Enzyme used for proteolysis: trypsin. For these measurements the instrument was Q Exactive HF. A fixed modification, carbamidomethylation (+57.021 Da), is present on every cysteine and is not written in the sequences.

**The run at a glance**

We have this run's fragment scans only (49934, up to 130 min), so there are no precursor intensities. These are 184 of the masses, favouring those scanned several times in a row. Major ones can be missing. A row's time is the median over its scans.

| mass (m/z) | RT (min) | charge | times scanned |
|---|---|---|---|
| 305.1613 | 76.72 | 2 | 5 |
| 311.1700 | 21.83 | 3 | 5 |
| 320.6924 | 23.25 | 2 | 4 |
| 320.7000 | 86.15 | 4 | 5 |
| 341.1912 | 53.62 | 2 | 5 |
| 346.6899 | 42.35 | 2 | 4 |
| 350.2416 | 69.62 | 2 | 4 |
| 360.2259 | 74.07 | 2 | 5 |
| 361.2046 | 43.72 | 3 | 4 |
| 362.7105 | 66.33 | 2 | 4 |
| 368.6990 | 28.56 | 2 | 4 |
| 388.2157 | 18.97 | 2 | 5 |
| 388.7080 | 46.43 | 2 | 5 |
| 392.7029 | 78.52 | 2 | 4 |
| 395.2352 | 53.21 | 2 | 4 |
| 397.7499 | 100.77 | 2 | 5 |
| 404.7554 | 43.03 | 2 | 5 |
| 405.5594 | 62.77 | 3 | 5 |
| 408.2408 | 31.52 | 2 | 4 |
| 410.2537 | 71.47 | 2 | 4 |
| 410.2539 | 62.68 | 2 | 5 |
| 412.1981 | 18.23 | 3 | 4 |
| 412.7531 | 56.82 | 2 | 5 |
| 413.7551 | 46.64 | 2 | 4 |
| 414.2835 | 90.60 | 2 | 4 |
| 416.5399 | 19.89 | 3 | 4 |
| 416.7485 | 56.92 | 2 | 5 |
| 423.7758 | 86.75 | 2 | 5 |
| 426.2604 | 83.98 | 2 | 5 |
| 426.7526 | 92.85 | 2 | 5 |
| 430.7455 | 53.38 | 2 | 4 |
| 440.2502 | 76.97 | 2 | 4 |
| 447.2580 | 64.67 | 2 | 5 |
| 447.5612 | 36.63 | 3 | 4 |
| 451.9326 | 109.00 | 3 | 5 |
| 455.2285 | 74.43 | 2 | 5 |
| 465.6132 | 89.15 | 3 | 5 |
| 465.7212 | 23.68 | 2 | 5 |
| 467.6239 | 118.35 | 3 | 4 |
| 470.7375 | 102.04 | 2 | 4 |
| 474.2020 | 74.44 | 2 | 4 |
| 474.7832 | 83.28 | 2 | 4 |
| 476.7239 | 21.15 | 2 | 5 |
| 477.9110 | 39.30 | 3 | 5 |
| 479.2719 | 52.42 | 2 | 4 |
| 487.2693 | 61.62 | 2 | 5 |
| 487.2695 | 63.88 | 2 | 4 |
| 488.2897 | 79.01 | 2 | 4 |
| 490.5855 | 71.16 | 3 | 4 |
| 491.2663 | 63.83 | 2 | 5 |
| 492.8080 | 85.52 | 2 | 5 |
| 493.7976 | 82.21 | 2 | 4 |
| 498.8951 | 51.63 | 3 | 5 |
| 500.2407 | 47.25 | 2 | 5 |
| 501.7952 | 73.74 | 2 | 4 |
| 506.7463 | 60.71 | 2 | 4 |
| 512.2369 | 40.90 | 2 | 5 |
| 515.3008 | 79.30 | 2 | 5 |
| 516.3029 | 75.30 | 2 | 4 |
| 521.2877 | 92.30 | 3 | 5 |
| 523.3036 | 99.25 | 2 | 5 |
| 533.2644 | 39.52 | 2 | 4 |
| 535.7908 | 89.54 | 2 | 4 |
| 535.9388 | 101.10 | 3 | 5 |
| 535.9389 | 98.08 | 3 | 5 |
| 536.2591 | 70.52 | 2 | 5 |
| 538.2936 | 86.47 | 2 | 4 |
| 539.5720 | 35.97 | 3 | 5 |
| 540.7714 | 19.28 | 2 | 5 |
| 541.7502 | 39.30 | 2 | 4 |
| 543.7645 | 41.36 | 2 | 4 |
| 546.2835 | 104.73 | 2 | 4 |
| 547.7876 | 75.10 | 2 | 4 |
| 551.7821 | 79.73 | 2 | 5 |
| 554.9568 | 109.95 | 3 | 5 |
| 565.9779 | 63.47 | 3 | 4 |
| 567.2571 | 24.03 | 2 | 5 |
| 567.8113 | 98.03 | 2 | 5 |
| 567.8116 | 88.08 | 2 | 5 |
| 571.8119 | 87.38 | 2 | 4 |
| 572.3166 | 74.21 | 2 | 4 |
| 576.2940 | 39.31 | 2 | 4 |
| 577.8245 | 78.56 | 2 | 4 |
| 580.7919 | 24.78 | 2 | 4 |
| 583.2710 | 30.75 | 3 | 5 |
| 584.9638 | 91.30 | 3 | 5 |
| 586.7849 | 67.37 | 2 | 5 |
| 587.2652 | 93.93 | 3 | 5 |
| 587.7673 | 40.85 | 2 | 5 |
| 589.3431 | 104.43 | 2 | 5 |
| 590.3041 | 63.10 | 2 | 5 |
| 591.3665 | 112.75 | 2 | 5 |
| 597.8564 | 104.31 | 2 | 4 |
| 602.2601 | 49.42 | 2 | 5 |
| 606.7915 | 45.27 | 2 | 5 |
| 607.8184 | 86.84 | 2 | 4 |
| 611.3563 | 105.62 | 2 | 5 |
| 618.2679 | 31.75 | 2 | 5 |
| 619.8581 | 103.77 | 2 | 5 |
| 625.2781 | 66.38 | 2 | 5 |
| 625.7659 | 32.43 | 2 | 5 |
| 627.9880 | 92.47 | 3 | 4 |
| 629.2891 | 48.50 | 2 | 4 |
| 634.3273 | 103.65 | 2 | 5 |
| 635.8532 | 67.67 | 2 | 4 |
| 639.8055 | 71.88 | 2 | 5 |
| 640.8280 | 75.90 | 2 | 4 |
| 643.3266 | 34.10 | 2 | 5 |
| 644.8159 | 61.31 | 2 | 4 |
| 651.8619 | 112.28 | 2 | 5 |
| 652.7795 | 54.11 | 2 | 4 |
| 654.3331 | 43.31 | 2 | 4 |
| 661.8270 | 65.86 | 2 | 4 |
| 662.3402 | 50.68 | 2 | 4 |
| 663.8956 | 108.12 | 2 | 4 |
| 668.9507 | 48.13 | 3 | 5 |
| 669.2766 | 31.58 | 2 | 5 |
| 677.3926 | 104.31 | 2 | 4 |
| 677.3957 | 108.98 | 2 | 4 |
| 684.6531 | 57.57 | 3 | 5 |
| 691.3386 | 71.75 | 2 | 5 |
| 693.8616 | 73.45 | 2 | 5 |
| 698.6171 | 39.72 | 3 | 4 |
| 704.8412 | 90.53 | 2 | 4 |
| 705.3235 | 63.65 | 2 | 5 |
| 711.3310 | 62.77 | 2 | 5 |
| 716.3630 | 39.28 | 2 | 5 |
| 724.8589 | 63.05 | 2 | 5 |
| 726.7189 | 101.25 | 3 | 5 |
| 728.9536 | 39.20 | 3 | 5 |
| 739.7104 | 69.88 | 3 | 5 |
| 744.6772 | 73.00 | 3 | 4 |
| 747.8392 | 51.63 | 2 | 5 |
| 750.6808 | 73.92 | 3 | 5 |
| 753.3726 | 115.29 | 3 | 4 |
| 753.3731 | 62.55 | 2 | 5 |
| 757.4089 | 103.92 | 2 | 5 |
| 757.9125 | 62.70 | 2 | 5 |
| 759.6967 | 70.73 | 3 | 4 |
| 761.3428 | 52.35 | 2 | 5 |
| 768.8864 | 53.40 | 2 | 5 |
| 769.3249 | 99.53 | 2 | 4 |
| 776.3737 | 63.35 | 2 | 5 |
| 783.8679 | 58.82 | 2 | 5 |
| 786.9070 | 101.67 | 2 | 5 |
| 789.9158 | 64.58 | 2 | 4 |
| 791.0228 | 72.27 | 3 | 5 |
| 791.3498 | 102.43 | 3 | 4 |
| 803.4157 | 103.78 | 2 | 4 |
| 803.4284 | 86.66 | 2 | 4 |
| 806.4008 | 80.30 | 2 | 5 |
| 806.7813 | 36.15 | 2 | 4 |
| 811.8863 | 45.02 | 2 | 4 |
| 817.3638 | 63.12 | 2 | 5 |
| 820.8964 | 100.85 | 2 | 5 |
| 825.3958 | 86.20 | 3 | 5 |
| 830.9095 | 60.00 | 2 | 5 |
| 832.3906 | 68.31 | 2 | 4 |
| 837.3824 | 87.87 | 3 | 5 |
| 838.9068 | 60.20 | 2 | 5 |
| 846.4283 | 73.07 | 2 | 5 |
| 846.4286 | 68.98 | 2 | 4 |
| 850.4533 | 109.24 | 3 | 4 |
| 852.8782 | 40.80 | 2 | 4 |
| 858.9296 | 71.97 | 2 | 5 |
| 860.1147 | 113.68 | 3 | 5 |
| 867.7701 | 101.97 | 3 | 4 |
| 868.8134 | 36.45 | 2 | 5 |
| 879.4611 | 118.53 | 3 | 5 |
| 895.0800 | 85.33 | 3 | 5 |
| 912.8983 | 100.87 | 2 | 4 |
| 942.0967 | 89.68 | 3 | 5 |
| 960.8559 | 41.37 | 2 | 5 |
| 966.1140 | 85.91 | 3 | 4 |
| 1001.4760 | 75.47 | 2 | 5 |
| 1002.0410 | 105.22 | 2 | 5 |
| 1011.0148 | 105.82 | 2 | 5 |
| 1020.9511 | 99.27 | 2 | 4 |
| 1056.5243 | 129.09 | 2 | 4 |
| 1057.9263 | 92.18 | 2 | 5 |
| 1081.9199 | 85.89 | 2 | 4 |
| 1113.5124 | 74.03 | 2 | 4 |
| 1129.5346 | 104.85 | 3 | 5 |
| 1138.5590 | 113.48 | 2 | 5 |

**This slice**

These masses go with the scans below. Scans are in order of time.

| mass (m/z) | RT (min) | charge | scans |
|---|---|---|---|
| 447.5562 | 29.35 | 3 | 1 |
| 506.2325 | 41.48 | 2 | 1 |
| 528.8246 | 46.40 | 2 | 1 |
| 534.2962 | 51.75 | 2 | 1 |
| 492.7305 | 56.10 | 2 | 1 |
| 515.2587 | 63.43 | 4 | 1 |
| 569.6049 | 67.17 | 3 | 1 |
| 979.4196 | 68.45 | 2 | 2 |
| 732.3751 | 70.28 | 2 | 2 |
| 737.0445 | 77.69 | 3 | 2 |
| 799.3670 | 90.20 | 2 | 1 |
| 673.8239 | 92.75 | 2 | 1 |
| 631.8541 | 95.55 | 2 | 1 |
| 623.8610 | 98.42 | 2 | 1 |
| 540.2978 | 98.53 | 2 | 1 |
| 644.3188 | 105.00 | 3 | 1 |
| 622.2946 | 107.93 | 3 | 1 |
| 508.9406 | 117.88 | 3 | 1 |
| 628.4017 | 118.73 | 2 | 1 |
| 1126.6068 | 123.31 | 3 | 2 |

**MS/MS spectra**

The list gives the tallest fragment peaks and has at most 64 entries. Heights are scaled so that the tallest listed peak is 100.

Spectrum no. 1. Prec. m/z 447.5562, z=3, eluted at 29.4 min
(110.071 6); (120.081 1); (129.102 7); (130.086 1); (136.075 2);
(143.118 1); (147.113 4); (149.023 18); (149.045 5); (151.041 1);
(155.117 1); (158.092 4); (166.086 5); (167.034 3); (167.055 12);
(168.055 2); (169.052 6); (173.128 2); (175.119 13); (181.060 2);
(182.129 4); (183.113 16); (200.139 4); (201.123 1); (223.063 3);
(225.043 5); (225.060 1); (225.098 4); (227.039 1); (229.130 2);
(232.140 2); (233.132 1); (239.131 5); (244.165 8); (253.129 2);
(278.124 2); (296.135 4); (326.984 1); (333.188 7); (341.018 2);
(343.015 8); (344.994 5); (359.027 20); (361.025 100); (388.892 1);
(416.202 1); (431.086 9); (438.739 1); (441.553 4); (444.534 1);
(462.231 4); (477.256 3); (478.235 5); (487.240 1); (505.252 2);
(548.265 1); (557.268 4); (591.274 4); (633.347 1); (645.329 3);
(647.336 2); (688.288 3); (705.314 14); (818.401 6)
Call: QVASHINEETGR
How sure: 99%
Competing matches: nothing close
Fragment assignments:
y6	705.314
y1	175.119
y3	333.188
immonium H	110.071
y7	818.401
y8++	478.235
y5	591.274
y4	462.231
a2	200.139
y10++	557.268
precursor-H2O+++	441.553
y1-NH3	158.092
int. ASH	296.135
y6-NH3	688.288
b5-H2O	505.252
b5-H2O++	253.129
y2	232.140
int. ASH-H2O	278.124
y10-H2O++	548.265

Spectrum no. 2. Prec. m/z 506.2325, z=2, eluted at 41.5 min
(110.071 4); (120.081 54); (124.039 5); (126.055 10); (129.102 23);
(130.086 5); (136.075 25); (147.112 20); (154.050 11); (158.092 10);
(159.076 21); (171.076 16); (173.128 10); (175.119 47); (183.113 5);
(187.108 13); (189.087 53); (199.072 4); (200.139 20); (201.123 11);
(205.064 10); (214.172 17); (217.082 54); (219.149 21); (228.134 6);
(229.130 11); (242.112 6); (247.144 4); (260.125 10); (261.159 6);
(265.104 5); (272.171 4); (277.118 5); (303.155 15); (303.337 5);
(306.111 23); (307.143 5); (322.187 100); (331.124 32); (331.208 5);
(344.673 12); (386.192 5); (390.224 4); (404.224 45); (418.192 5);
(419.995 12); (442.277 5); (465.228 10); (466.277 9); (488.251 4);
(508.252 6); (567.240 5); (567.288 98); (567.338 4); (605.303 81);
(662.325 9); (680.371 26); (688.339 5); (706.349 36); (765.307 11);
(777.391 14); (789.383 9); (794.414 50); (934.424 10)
Call: TGM(+15.99)TPADFR
How sure: 99%
Competing matches: nothing close
Fragment assignments:
y2	322.187
y5	605.303
immonium F	120.081
y1	175.119
y6	706.349
b3	306.111
b2	159.076
y5++	303.155
y6-H2O++	344.673
y1-NH3	158.092
y7-CH4SO	789.383
y4	508.252
b3-CH4SO	242.112
y7-H2O++	418.192
y6-H2O	688.339

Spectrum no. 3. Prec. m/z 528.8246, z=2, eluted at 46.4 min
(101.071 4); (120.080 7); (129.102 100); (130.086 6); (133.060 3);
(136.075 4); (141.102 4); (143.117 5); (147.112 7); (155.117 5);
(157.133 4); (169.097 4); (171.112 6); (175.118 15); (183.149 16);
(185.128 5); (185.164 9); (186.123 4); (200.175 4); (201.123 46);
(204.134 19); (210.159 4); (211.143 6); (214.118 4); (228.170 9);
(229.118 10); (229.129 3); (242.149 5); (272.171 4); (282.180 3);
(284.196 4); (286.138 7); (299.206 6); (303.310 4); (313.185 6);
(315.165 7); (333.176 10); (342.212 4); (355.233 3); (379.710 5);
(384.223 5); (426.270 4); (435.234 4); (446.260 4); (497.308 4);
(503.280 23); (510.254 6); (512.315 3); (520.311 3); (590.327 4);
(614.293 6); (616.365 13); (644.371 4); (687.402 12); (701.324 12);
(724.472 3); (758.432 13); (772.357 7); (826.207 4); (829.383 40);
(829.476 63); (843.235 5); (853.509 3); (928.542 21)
Call: KVAAAIGLEGK
How sure: 99%
Competing matches: nothing close
Fragment assignments:
y1-H2O	129.102
y9	829.476
y5	503.280
y10	928.542
y2	204.134
y8	758.432
y6	616.365
y7	687.402
y3	333.176
b2	228.170
y1	147.112
y3-H2O	315.165
int. VAAA	313.185
y1-NH3	130.086
b3	299.206
b2-NH3	211.143
int. VAA	242.149
y2-H2O	186.123
b2-H2O	210.159
a2	200.175
y4	446.260
int. AAA	214.118
int. IGL	284.196
precursor-NH3++	520.311
b9	853.509
int. AIGL	355.233
b3-NH3	282.180
b8	724.472

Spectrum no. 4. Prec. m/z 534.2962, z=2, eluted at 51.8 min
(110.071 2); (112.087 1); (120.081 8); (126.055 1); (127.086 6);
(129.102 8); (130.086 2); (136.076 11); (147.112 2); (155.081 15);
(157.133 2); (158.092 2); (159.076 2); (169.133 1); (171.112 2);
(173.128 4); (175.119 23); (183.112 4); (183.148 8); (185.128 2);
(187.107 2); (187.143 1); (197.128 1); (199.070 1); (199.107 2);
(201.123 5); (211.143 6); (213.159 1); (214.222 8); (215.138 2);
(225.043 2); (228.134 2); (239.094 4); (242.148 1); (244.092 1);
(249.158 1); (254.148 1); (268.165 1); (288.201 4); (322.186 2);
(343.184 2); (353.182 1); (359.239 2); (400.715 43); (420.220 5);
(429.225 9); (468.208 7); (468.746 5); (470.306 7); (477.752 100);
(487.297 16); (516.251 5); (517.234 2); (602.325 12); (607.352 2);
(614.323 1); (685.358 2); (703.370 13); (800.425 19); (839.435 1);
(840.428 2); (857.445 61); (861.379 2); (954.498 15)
Call: IPGPTDQALR
How sure: 99%
Competing matches: nothing close
Fragment assignments:
y9++	477.752
y8	857.445
y7++	400.715
y1	175.119
y7	800.425
y4	487.297
y9	954.498
int. PG	155.081
y6	703.370
y5	602.325
y8++	429.225
a2	183.148
int. PGPTD	468.208
b2	211.143
int. PG-CO	127.086
y9-H2O++	468.746
y8-H2O++	420.220
y2	288.201
int. AL-CO	157.133
y1-NH3	158.092
int. PT	199.107
y3	359.239
int. AL	185.128
y6-H2O++	343.184
int. PT-CO	171.112
y6-H2O	685.358
y8-H2O	839.435
b3	268.165
immonium R-NH3	112.087
int. PGPT	353.182
int. DQ	244.092

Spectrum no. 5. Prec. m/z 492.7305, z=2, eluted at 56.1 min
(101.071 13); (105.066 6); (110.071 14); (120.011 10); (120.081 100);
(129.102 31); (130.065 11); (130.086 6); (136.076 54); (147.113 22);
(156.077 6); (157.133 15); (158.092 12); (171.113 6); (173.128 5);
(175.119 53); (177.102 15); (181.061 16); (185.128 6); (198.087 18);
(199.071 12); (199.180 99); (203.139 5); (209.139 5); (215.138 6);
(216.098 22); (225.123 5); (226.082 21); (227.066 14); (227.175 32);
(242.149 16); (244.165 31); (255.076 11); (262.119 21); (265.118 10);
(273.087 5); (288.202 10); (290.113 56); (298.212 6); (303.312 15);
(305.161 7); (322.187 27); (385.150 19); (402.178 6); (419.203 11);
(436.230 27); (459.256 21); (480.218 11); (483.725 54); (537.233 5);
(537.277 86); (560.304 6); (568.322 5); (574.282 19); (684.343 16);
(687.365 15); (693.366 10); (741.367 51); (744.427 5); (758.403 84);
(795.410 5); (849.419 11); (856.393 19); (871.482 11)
Call: QDGFTNFR
How sure: 99%
Competing matches: nothing close
Fragment assignments:
immonium F	120.081
y4	537.277
precursor-H2O++	483.725
y1	175.119
y6	741.367
y2	322.187
y3	436.230
a2	216.098
b2-H2O	226.082
y7	856.393
y5	684.343
b2-NH3	227.066
a1	101.071
y1-NH3	158.092
y3-NH3	419.203
y2-NH3	305.161

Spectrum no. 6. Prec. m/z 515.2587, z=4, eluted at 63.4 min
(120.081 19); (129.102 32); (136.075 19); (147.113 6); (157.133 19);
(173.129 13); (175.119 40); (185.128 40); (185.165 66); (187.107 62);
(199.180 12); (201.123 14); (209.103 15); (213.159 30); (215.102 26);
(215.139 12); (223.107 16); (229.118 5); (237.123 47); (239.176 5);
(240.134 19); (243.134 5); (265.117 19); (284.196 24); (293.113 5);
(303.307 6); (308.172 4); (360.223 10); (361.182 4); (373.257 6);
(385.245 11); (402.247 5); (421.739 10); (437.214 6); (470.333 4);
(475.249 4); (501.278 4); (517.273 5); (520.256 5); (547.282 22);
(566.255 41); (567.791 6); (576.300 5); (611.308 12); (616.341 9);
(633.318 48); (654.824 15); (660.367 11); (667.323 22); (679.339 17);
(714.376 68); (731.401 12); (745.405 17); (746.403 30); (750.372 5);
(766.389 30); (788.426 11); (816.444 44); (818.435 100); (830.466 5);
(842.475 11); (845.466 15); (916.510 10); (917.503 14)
Call: AHVEELASSYEKPEDVVR
How sure: 99%
Competing matches: nothing close
Fragment assignments:
y6	714.376
b5	566.255
y1	175.119
immonium Y	136.075
b6	679.339
b2	209.103
y11++	654.824
y10++	611.308
y7	842.475
y7++	421.739
b4	437.214
y9++	567.791
y3	373.257
b7	750.372
b3	308.172

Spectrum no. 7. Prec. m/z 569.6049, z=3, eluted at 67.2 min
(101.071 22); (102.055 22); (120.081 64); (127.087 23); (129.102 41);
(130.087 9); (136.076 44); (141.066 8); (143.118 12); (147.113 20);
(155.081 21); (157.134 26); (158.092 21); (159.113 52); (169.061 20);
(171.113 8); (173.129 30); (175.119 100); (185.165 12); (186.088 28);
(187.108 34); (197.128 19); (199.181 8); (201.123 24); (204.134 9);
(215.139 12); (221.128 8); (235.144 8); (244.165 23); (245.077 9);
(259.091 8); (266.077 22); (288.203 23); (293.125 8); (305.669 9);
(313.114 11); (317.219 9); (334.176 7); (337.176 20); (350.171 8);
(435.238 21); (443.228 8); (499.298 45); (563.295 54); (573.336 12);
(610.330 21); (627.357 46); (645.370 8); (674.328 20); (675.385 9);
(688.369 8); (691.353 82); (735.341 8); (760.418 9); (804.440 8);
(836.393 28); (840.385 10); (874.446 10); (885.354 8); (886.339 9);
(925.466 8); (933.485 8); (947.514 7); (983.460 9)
Call: ANSGLSDEEIQQM(+15.99)IR
How sure: 99%
Competing matches: nothing close
Fragment assignments:
y1	175.119
y5	691.353
y4	563.295
y5-CH4SO	627.357
y4-CH4SO	499.298
b2	186.088
y2	288.203
immonium E	102.055
immonium Q	101.071
y3	435.238
a2	158.092
y5-NH3	674.328
b2-NH3	169.061
b4-NH3	313.114
b9-NH3	886.339
y7	933.485
b5	443.228
y6	804.440
b9-H2O	885.354

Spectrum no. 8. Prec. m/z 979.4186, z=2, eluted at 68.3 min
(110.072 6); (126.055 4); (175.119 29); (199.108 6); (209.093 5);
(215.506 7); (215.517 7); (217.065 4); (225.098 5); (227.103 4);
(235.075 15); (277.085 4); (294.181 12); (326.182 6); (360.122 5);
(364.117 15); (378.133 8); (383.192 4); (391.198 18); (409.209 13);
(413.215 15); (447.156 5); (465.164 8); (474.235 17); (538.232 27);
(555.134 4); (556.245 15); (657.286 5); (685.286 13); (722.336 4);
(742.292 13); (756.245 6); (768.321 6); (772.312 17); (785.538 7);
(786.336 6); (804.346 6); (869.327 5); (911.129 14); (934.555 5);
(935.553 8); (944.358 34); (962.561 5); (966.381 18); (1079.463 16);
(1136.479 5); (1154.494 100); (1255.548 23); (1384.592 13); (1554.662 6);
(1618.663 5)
Call: EPISM(+15.99)ETPIGDDEDSHLG
How sure: 99%
Competing matches: nothing close
Fragment assignments:
y11	1154.494
y9	944.358
y12	1255.548
y7	772.312
y4	413.215
b5-H2O	556.245
int. SM(+15.99)	235.075
int. SM(+15.99)E	364.117
b4-H2O	409.209
y13	1384.592
b6-H2O	685.286
int. M(+15.99)ET	378.133
int. SM(+15.99)ET	465.164
b7-H2O	786.336
y15-CH4SO	1554.662
b7	804.346
immonium H	110.072
a2	199.108
y3	326.182
y8-H2O	869.327
y15	1618.663
y6	657.286
int. SH	225.098
y11-H2O	1136.479
b2-H2O	209.093
int. M(+15.99)ET-H2O	360.122
int. SM(+15.99)-H2O	217.065
int. M(+15.99)E	277.085
int. PIGD	383.192
b2	227.103

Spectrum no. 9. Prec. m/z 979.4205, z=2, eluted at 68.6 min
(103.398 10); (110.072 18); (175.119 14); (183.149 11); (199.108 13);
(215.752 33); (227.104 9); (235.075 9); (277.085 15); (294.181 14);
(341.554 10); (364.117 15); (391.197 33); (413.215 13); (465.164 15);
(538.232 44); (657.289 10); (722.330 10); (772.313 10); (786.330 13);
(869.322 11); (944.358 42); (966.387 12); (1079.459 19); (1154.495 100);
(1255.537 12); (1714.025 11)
The same precursor as scan 8 and at about the same time. The peaks in common include that scan's b2, y4, y6, y7, y9, y11 and y12.
Call: EPISM(+15.99)ETPIGDDEDSHLG
How sure: 90%
Competing matches: nothing close
Fragment assignments:
y11	1154.495
y9	944.358
immonium H	110.072
int. SM(+15.99)E	364.117
int. M(+15.99)E	277.085
int. SM(+15.99)ET	465.164
y4	413.215
a2	199.108
b7-H2O	786.330
y12	1255.537
y8-H2O	869.322
y7	772.313
y6	657.289
int. SM(+15.99)	235.075
b2	227.104

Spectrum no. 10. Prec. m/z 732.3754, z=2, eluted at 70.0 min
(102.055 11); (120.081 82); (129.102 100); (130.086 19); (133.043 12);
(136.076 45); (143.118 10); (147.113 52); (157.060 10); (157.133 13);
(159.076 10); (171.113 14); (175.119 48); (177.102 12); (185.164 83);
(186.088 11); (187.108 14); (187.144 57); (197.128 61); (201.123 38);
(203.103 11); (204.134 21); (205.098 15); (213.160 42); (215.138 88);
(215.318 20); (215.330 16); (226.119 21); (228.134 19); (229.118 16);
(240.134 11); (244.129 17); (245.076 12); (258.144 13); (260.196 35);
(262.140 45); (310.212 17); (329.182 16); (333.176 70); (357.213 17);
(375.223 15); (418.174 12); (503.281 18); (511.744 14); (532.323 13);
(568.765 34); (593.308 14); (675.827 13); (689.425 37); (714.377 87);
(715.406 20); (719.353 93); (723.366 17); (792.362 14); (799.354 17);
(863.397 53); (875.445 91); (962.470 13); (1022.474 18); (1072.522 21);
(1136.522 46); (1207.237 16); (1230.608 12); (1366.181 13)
Call: ITLNM(+15.99)GVSEAVADK
How sure: 99%
Competing matches: nothing close
Fragment assignments:
y1-H2O	129.102
y7	719.353
y9	875.445
b2	215.138
y3	333.176
b2-H2O	197.128
a2	187.144
y1	147.113
y11	1136.522
y2	262.140
y11++	568.765
y11-CH4SO	1072.522
y1-NH3	130.086
y5	503.281
y10	1022.474
precursor-H2O++	723.366
b3-H2O	310.212
y2-H2O	244.129
int. TLN	329.182
y10++	511.744
y13++	675.827
int. NM(+15.99)GV	418.174
immonium E	102.055

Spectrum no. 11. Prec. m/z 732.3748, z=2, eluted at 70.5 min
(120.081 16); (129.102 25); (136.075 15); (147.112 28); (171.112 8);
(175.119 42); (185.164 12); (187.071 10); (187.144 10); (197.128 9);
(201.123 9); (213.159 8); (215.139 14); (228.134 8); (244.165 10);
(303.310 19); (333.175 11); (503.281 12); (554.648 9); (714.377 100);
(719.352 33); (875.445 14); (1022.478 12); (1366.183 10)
Same precursor as scan 10. Recurring here: that scan's b2, y1, y3, y5, y7, y9 and y10.
Call: ITLNM(+15.99)GVSEAVADK
How sure: 99%
Competing matches: nothing close
Fragment assignments:
y7	719.352
y1	147.112
y1-H2O	129.102
y9	875.445
b2	215.139
y10	1022.478
y5	503.281
y3	333.175
a2	187.144
b2-H2O	197.128

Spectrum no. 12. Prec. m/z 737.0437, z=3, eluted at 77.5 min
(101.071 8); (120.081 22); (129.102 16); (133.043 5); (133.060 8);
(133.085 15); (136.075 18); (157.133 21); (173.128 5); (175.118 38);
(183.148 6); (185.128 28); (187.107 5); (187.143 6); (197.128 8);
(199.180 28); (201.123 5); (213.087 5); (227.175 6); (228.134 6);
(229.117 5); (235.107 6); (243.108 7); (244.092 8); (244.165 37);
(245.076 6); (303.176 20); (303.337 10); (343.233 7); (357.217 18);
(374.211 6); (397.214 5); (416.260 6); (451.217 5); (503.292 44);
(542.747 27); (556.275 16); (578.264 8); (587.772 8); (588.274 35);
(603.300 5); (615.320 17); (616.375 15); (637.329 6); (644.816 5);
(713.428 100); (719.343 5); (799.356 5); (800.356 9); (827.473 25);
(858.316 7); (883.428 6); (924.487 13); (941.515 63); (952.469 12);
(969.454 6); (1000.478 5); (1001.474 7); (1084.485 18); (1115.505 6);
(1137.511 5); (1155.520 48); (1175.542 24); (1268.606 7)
Call: IIGHTDSTGSDAINNPLSLQR
How sure: 99%
Competing matches: nothing close
Fragment assignments:
y6	713.428
y8	941.515
b12	1155.520
y4	503.292
y1	175.118
int. AI	185.128
a2	199.180
b11++	542.747
y7	827.473
int. AI-CO	157.133
y2	303.176
b11	1084.485
y6++	357.217
y5	616.375
y8-NH3	924.487
immonium Q	101.071
b12++	578.264
b13	1268.606
y3	416.260
b10	969.454
b6	637.329
b2	227.175
int. IN	228.134
int. LS	201.123
b12-H2O	1137.511
int. LS-CO	173.128

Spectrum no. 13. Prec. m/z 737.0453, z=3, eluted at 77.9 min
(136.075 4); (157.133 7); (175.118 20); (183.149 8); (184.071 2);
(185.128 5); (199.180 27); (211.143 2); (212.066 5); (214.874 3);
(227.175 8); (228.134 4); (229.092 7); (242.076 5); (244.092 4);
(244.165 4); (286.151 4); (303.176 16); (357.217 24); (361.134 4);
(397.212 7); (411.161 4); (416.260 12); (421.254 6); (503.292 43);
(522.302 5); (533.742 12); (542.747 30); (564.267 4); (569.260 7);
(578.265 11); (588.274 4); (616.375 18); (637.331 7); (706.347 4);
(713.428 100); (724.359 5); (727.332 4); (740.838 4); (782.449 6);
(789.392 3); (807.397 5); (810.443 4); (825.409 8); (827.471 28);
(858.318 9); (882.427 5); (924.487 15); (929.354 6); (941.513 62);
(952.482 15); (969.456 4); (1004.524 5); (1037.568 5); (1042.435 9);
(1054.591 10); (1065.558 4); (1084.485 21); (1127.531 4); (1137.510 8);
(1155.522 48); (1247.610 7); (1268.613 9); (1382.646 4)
The same precursor as scan 12 and at about the same time. Recurring here: that scan's y2, y3, y4, y5, y6, y6++, y7 and y8.
Call: IIGHTDSTGSDAINNPLSLQR
How sure: 99%
Competing matches: nothing close
Fragment assignments:
y6	713.428
y8	941.513
b12	1155.522
y4	503.292
b11++	542.747
y7	827.471
a2	199.180
y6++	357.217
b11	1084.485
y1	175.118
y5	616.375
y2	303.176
y8-NH3	924.487
b11-H2O++	533.742
y3	416.260
b12++	578.265
y9	1054.591
b13	1268.613
b8	825.409
b12-H2O	1137.510
b2	227.175
int. PL-CO	183.149
b6	637.331
int. NN	229.092
int. AI-CO	157.133
b12-H2O++	569.260
b4	421.254
b7	724.359
y9-NH3	1037.568
b5	522.302
b8-H2O	807.397
int. AI	185.128
b9	882.427
int. IN	228.134
b7-H2O	706.347
b10	969.456
y7-NH3	810.443
a12	1127.531
b14	1382.646
int. DSTG	361.134
int. GHTD	411.161
y2-NH3	286.151
int. PL	211.143

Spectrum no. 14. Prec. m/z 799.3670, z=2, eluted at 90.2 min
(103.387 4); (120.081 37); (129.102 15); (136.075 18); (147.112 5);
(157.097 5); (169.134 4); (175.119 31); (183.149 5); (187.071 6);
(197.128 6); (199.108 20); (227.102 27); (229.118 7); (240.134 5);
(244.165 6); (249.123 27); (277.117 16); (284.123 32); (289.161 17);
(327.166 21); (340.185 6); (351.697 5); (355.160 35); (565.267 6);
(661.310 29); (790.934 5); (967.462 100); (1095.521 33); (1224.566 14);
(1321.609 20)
Call: FEPEGAPSFAFENR
How sure: 98%
Competing matches: nothing close
Fragment assignments:
y8	967.462
immonium F	120.081
int. PEGA	355.160
y10	1095.521
int. PEG	284.123
y1	175.119
y12++	661.310
a2	249.123
int. EP	227.102
y12	1321.609
int. EP-CO	199.108
y2	289.161
b2	277.117
y11	1224.566
int. EG	187.071
y4	565.267

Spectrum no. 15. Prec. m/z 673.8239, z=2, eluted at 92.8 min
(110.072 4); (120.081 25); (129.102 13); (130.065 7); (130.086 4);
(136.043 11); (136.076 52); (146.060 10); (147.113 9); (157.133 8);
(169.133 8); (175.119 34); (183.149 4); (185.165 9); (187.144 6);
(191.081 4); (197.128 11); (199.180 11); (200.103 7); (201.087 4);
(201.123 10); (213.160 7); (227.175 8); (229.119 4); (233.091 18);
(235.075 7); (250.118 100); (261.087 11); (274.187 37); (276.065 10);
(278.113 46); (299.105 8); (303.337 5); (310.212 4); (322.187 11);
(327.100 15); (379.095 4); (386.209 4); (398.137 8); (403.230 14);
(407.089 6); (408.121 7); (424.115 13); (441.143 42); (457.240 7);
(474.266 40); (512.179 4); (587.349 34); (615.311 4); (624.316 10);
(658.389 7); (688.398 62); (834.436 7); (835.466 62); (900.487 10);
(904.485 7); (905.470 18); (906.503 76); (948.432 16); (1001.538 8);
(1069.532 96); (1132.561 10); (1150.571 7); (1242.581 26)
Call: unknown

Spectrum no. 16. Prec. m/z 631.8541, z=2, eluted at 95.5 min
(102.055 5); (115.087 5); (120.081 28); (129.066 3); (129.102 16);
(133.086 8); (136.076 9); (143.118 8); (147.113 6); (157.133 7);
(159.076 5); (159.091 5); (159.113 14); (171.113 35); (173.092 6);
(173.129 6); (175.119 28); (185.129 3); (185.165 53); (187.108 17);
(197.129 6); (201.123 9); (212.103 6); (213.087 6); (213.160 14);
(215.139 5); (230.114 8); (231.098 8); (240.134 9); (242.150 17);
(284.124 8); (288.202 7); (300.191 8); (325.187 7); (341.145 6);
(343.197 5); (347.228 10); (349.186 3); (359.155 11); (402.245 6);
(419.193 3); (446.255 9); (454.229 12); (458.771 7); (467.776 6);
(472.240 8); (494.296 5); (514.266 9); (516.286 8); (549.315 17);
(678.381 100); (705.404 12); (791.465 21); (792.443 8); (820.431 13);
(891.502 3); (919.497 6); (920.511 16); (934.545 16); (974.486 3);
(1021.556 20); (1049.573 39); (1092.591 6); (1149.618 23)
Call: IGATEIPSFSLK
How sure: 99%
Competing matches: nothing close
Fragment assignments:
y6	678.381
b2	171.113
immonium F	120.081
y11	1149.618
y7	791.465
y9	1021.556
b3	242.150
y8	920.511
y1-H2O	129.102
b5-H2O	454.229
int. GATE	359.155
y3	347.228
int. SL	201.123
a2	143.118
int. TE	231.098
int. GAT	230.114
b5	472.240
b4-H2O	325.187
y10	1092.591
y1	147.113
int. TE-H2O	213.087
int. SL-CO	173.129
int. AT	173.092
int. GAT-H2O	212.103
b4	343.197
y4	494.296
immonium E	102.055
int. PSFS	419.193
int. GA	129.066

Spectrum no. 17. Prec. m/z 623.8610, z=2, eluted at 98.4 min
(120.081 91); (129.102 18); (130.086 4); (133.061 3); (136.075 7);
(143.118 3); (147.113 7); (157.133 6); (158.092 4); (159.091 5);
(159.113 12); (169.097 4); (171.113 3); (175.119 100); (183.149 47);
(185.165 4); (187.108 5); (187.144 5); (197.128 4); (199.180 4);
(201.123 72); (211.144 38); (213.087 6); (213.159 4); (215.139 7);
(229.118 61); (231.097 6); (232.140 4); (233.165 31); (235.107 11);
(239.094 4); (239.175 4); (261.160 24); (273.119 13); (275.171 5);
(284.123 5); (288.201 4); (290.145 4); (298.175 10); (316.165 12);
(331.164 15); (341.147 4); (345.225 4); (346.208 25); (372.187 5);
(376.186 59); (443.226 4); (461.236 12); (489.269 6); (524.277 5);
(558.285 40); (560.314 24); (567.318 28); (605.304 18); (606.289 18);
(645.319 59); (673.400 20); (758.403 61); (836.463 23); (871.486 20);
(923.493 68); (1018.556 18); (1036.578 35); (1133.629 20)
Call: IPLSYLSQIGR
How sure: 99%
Competing matches: nothing close
Fragment assignments:
y1	175.119
y8	923.493
a2	183.149
b2	211.144
y9	1036.578
y10++	567.318
y5	560.314
y7	836.463
y10	1133.629
y6	673.400
int. PLSY	461.236
int. PLS	298.175
immonium Y	136.075
y1-NH3	158.092
y3	345.225
y2	232.140

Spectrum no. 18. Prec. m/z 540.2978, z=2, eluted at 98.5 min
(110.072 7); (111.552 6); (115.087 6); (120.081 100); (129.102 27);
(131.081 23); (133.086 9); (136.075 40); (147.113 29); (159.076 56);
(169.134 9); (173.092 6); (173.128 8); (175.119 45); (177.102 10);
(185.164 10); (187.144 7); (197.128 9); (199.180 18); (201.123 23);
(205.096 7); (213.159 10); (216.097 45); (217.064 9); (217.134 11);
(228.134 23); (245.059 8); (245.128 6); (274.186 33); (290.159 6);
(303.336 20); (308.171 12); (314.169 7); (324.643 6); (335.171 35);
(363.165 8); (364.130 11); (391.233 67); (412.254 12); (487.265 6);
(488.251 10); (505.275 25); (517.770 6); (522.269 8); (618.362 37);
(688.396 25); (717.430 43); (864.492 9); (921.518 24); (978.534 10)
Call: TGGFVLNPFK
How sure: 99%
Competing matches: nothing close
Fragment assignments:
immonium F	120.081
y3	391.233
b2	159.076
b3	216.097
y6	717.430
y5	618.362
a4	335.171
y1	147.113
y1-H2O	129.102
y4	505.275
y8	921.518
int. LN	228.134
a2	131.081
int. PF-CO	217.134
y9	978.534
int. VL	213.159
y4-NH3	488.251
int. VL-CO	185.164
int. GF-CO	177.102
y7	864.492
b4	363.165
int. GF	205.096
y4-H2O	487.265
int. PF	245.128

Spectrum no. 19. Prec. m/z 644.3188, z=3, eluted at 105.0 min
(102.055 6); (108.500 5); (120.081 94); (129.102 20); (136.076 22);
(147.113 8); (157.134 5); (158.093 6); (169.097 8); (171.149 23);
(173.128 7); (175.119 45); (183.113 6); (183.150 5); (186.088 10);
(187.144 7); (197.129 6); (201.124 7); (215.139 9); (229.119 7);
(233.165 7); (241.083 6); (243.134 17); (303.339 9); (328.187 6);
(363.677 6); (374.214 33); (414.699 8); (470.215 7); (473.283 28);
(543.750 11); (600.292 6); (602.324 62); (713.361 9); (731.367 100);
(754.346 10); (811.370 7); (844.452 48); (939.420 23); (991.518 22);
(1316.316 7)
Call: M(+15.99)KYESVGQFLEEVAQR picked at isotope +1
How sure: 98%
Competing matches: nothing close
Fragment assignments:
y6	731.367
immonium F	120.081
y5	602.324
y7	844.452
y1	175.119
y3	374.214
y4	473.283
b8	939.420
immonium Y	136.076
y8	991.518
int. LE	243.134
b9++	543.750
int. GQ	186.088
b6	754.346
y6-H2O	713.361
int. LE-CO	215.139
b8++	470.215
b7	811.370
int. EV	229.119
int. EV-CO	201.124
b10++	600.292
y1-NH3	158.093
immonium E	102.055

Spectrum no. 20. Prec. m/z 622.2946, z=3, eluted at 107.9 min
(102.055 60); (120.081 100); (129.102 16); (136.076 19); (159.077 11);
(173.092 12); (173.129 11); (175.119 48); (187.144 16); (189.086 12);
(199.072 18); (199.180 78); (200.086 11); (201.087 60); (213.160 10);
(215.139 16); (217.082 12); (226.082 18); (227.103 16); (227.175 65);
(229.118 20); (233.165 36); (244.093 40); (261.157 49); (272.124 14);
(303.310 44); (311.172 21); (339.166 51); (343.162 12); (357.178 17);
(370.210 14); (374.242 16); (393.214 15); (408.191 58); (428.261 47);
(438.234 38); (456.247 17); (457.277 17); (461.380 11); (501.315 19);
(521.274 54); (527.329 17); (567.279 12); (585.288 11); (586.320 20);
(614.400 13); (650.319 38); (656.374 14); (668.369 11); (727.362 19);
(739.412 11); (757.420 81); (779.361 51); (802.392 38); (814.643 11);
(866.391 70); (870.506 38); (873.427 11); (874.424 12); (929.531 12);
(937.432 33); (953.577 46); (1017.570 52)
Call: ENLVEAAAEASEELM(+15.99)NK picked at isotope +1
How sure: 99%
Competing matches: nothing close
Fragment assignments:
y7	866.391
a1	102.055
y3	408.191
y4	521.274
b3-H2O	339.166
y6	779.361
y2	261.157
b2	244.093
b4-H2O	438.234
y5	650.319
y7-CH4SO	802.392
y8	937.432
y5-CH4SO	586.320
b7	727.362
b2-H2O	226.082
y4-CH4SO	457.277
b3	357.178
b4	456.247
y1-H2O	129.102
int. EAA	272.124
y8-CH4SO isotope	874.424
int. EAAA	343.162
b5-H2O	567.279
b5	585.288
y8-CH4SO	873.427

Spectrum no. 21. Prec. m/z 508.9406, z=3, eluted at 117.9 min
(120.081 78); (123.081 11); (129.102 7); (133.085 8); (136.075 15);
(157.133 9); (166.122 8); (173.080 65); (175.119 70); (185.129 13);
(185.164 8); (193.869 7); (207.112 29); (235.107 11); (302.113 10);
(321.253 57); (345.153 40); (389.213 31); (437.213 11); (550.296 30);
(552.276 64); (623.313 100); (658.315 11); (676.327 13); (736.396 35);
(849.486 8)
Call: IGSFEAALLAYVDR
How sure: 90%
Competing matches: nothing close
Fragment assignments:
y5	623.313
immonium F	120.081
y1	175.119
y4	552.276
y6	736.396
y3	389.213
int. SF-CO	207.112
immonium Y	136.075
b7	676.327
int. AL	185.129
int. SF	235.107
b7-H2O	658.315
int. AL-CO	157.133
y7	849.486

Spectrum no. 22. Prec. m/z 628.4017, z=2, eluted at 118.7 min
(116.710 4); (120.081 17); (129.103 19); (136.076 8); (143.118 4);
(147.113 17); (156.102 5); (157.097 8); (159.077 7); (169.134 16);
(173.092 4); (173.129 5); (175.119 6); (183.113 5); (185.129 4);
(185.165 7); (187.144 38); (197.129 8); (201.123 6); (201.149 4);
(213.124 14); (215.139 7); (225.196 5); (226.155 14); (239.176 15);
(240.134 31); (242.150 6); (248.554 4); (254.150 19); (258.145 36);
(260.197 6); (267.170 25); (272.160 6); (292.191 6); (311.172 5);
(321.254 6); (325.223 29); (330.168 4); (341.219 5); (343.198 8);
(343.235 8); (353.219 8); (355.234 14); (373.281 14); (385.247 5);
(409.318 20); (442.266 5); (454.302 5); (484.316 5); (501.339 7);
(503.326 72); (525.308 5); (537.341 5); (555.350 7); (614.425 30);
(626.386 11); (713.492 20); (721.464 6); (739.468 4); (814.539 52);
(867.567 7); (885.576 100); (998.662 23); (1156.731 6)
Call: VGTIATVLQLLK
How sure: 99%
Competing matches: nothing close
Fragment assignments:
y8	885.576
y7	814.539
int. TI-CO	187.144
b3	258.145
b3-H2O	240.134
y5	614.425
y9	998.662
y6	713.492
int. GTI-H2O	254.150
a2	129.103
y1	147.113
int. LQL	355.234
y3	373.281
int. TI-H2O	197.129
b2	157.097
int. GTIA	343.198
b4-H2O	353.219
int. TI	215.139
y8-H2O	867.567
y4	501.339
int. GT	159.077
y2	260.197
int. LQ	242.150
y11	1156.731
int. GTI	272.160
int. TV	201.123
int. TV-H2O	183.113
int. VLQL	454.302
int. VLQ	341.219
int. IATV	385.247
y4-NH3	484.316
b5	442.266
b6-H2O	525.308
int. TV-CO	173.129
int. IA	185.129
int. AT	173.092

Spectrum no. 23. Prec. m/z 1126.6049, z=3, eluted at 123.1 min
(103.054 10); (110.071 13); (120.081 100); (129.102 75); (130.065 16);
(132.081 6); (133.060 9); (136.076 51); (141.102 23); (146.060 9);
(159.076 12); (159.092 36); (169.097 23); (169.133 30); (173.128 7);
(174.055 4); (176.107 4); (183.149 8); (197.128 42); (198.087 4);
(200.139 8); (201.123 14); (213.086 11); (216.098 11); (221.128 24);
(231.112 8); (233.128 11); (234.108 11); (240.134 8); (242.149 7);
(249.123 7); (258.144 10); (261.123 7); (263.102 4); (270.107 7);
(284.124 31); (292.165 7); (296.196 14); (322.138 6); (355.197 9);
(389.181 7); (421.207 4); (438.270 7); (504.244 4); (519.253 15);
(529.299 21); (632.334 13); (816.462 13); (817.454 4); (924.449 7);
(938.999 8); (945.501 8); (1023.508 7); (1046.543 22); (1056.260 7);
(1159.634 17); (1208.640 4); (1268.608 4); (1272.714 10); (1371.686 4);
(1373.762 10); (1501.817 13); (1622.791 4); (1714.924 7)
Call: VGTLPSHLAALM(+15.99)QTNINVQTLLTEAILTENR
How sure: 90%
Competing matches: nothing close
Fragment assignments:
a2	129.102
y9	1046.543
y10	1159.634
y4	519.253
y7	816.462
y5	632.334
y13	1501.817
immonium H	110.071
y12	1373.762
b3	258.144
y11	1272.714
b3-H2O	240.134
y8	945.501
b18++	938.999
y15	1714.924
b23-NH3++	1208.640

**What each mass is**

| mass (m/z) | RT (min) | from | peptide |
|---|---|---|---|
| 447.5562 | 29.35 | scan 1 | QVASHINEETGR |
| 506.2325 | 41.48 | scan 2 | TGM(+15.99)TPADFR |
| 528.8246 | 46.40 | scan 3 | KVAAAIGLEGK |
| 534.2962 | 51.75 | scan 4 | IPGPTDQALR |
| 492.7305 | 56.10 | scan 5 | QDGFTNFR |
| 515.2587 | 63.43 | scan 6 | AHVEELASSYEKPEDVVR |
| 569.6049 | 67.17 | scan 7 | ANSGLSDEEIQQM(+15.99)IR |
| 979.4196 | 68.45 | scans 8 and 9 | EPISM(+15.99)ETPIGDDEDSHLG |
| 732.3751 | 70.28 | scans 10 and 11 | ITLNM(+15.99)GVSEAVADK |
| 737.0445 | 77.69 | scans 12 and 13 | IIGHTDSTGSDAINNPLSLQR |
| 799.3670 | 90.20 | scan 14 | FEPEGAPSFAFENR |
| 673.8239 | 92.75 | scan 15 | unassigned |
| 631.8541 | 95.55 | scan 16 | IGATEIPSFSLK |
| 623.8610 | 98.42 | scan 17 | IPLSYLSQIGR |
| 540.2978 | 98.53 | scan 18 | TGGFVLNPFK |
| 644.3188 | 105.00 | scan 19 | M(+15.99)KYESVGQFLEEVAQR picked at isotope +1 |
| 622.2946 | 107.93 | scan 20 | ENLVEAAAEASEELM(+15.99)NK picked at isotope +1 |
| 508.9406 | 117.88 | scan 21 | IGSFEAALLAYVDR |
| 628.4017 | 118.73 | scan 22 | VGTIATVLQLLK |
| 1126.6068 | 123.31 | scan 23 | VGTLPSHLAALM(+15.99)QTNINVQTLLTEAILTENR |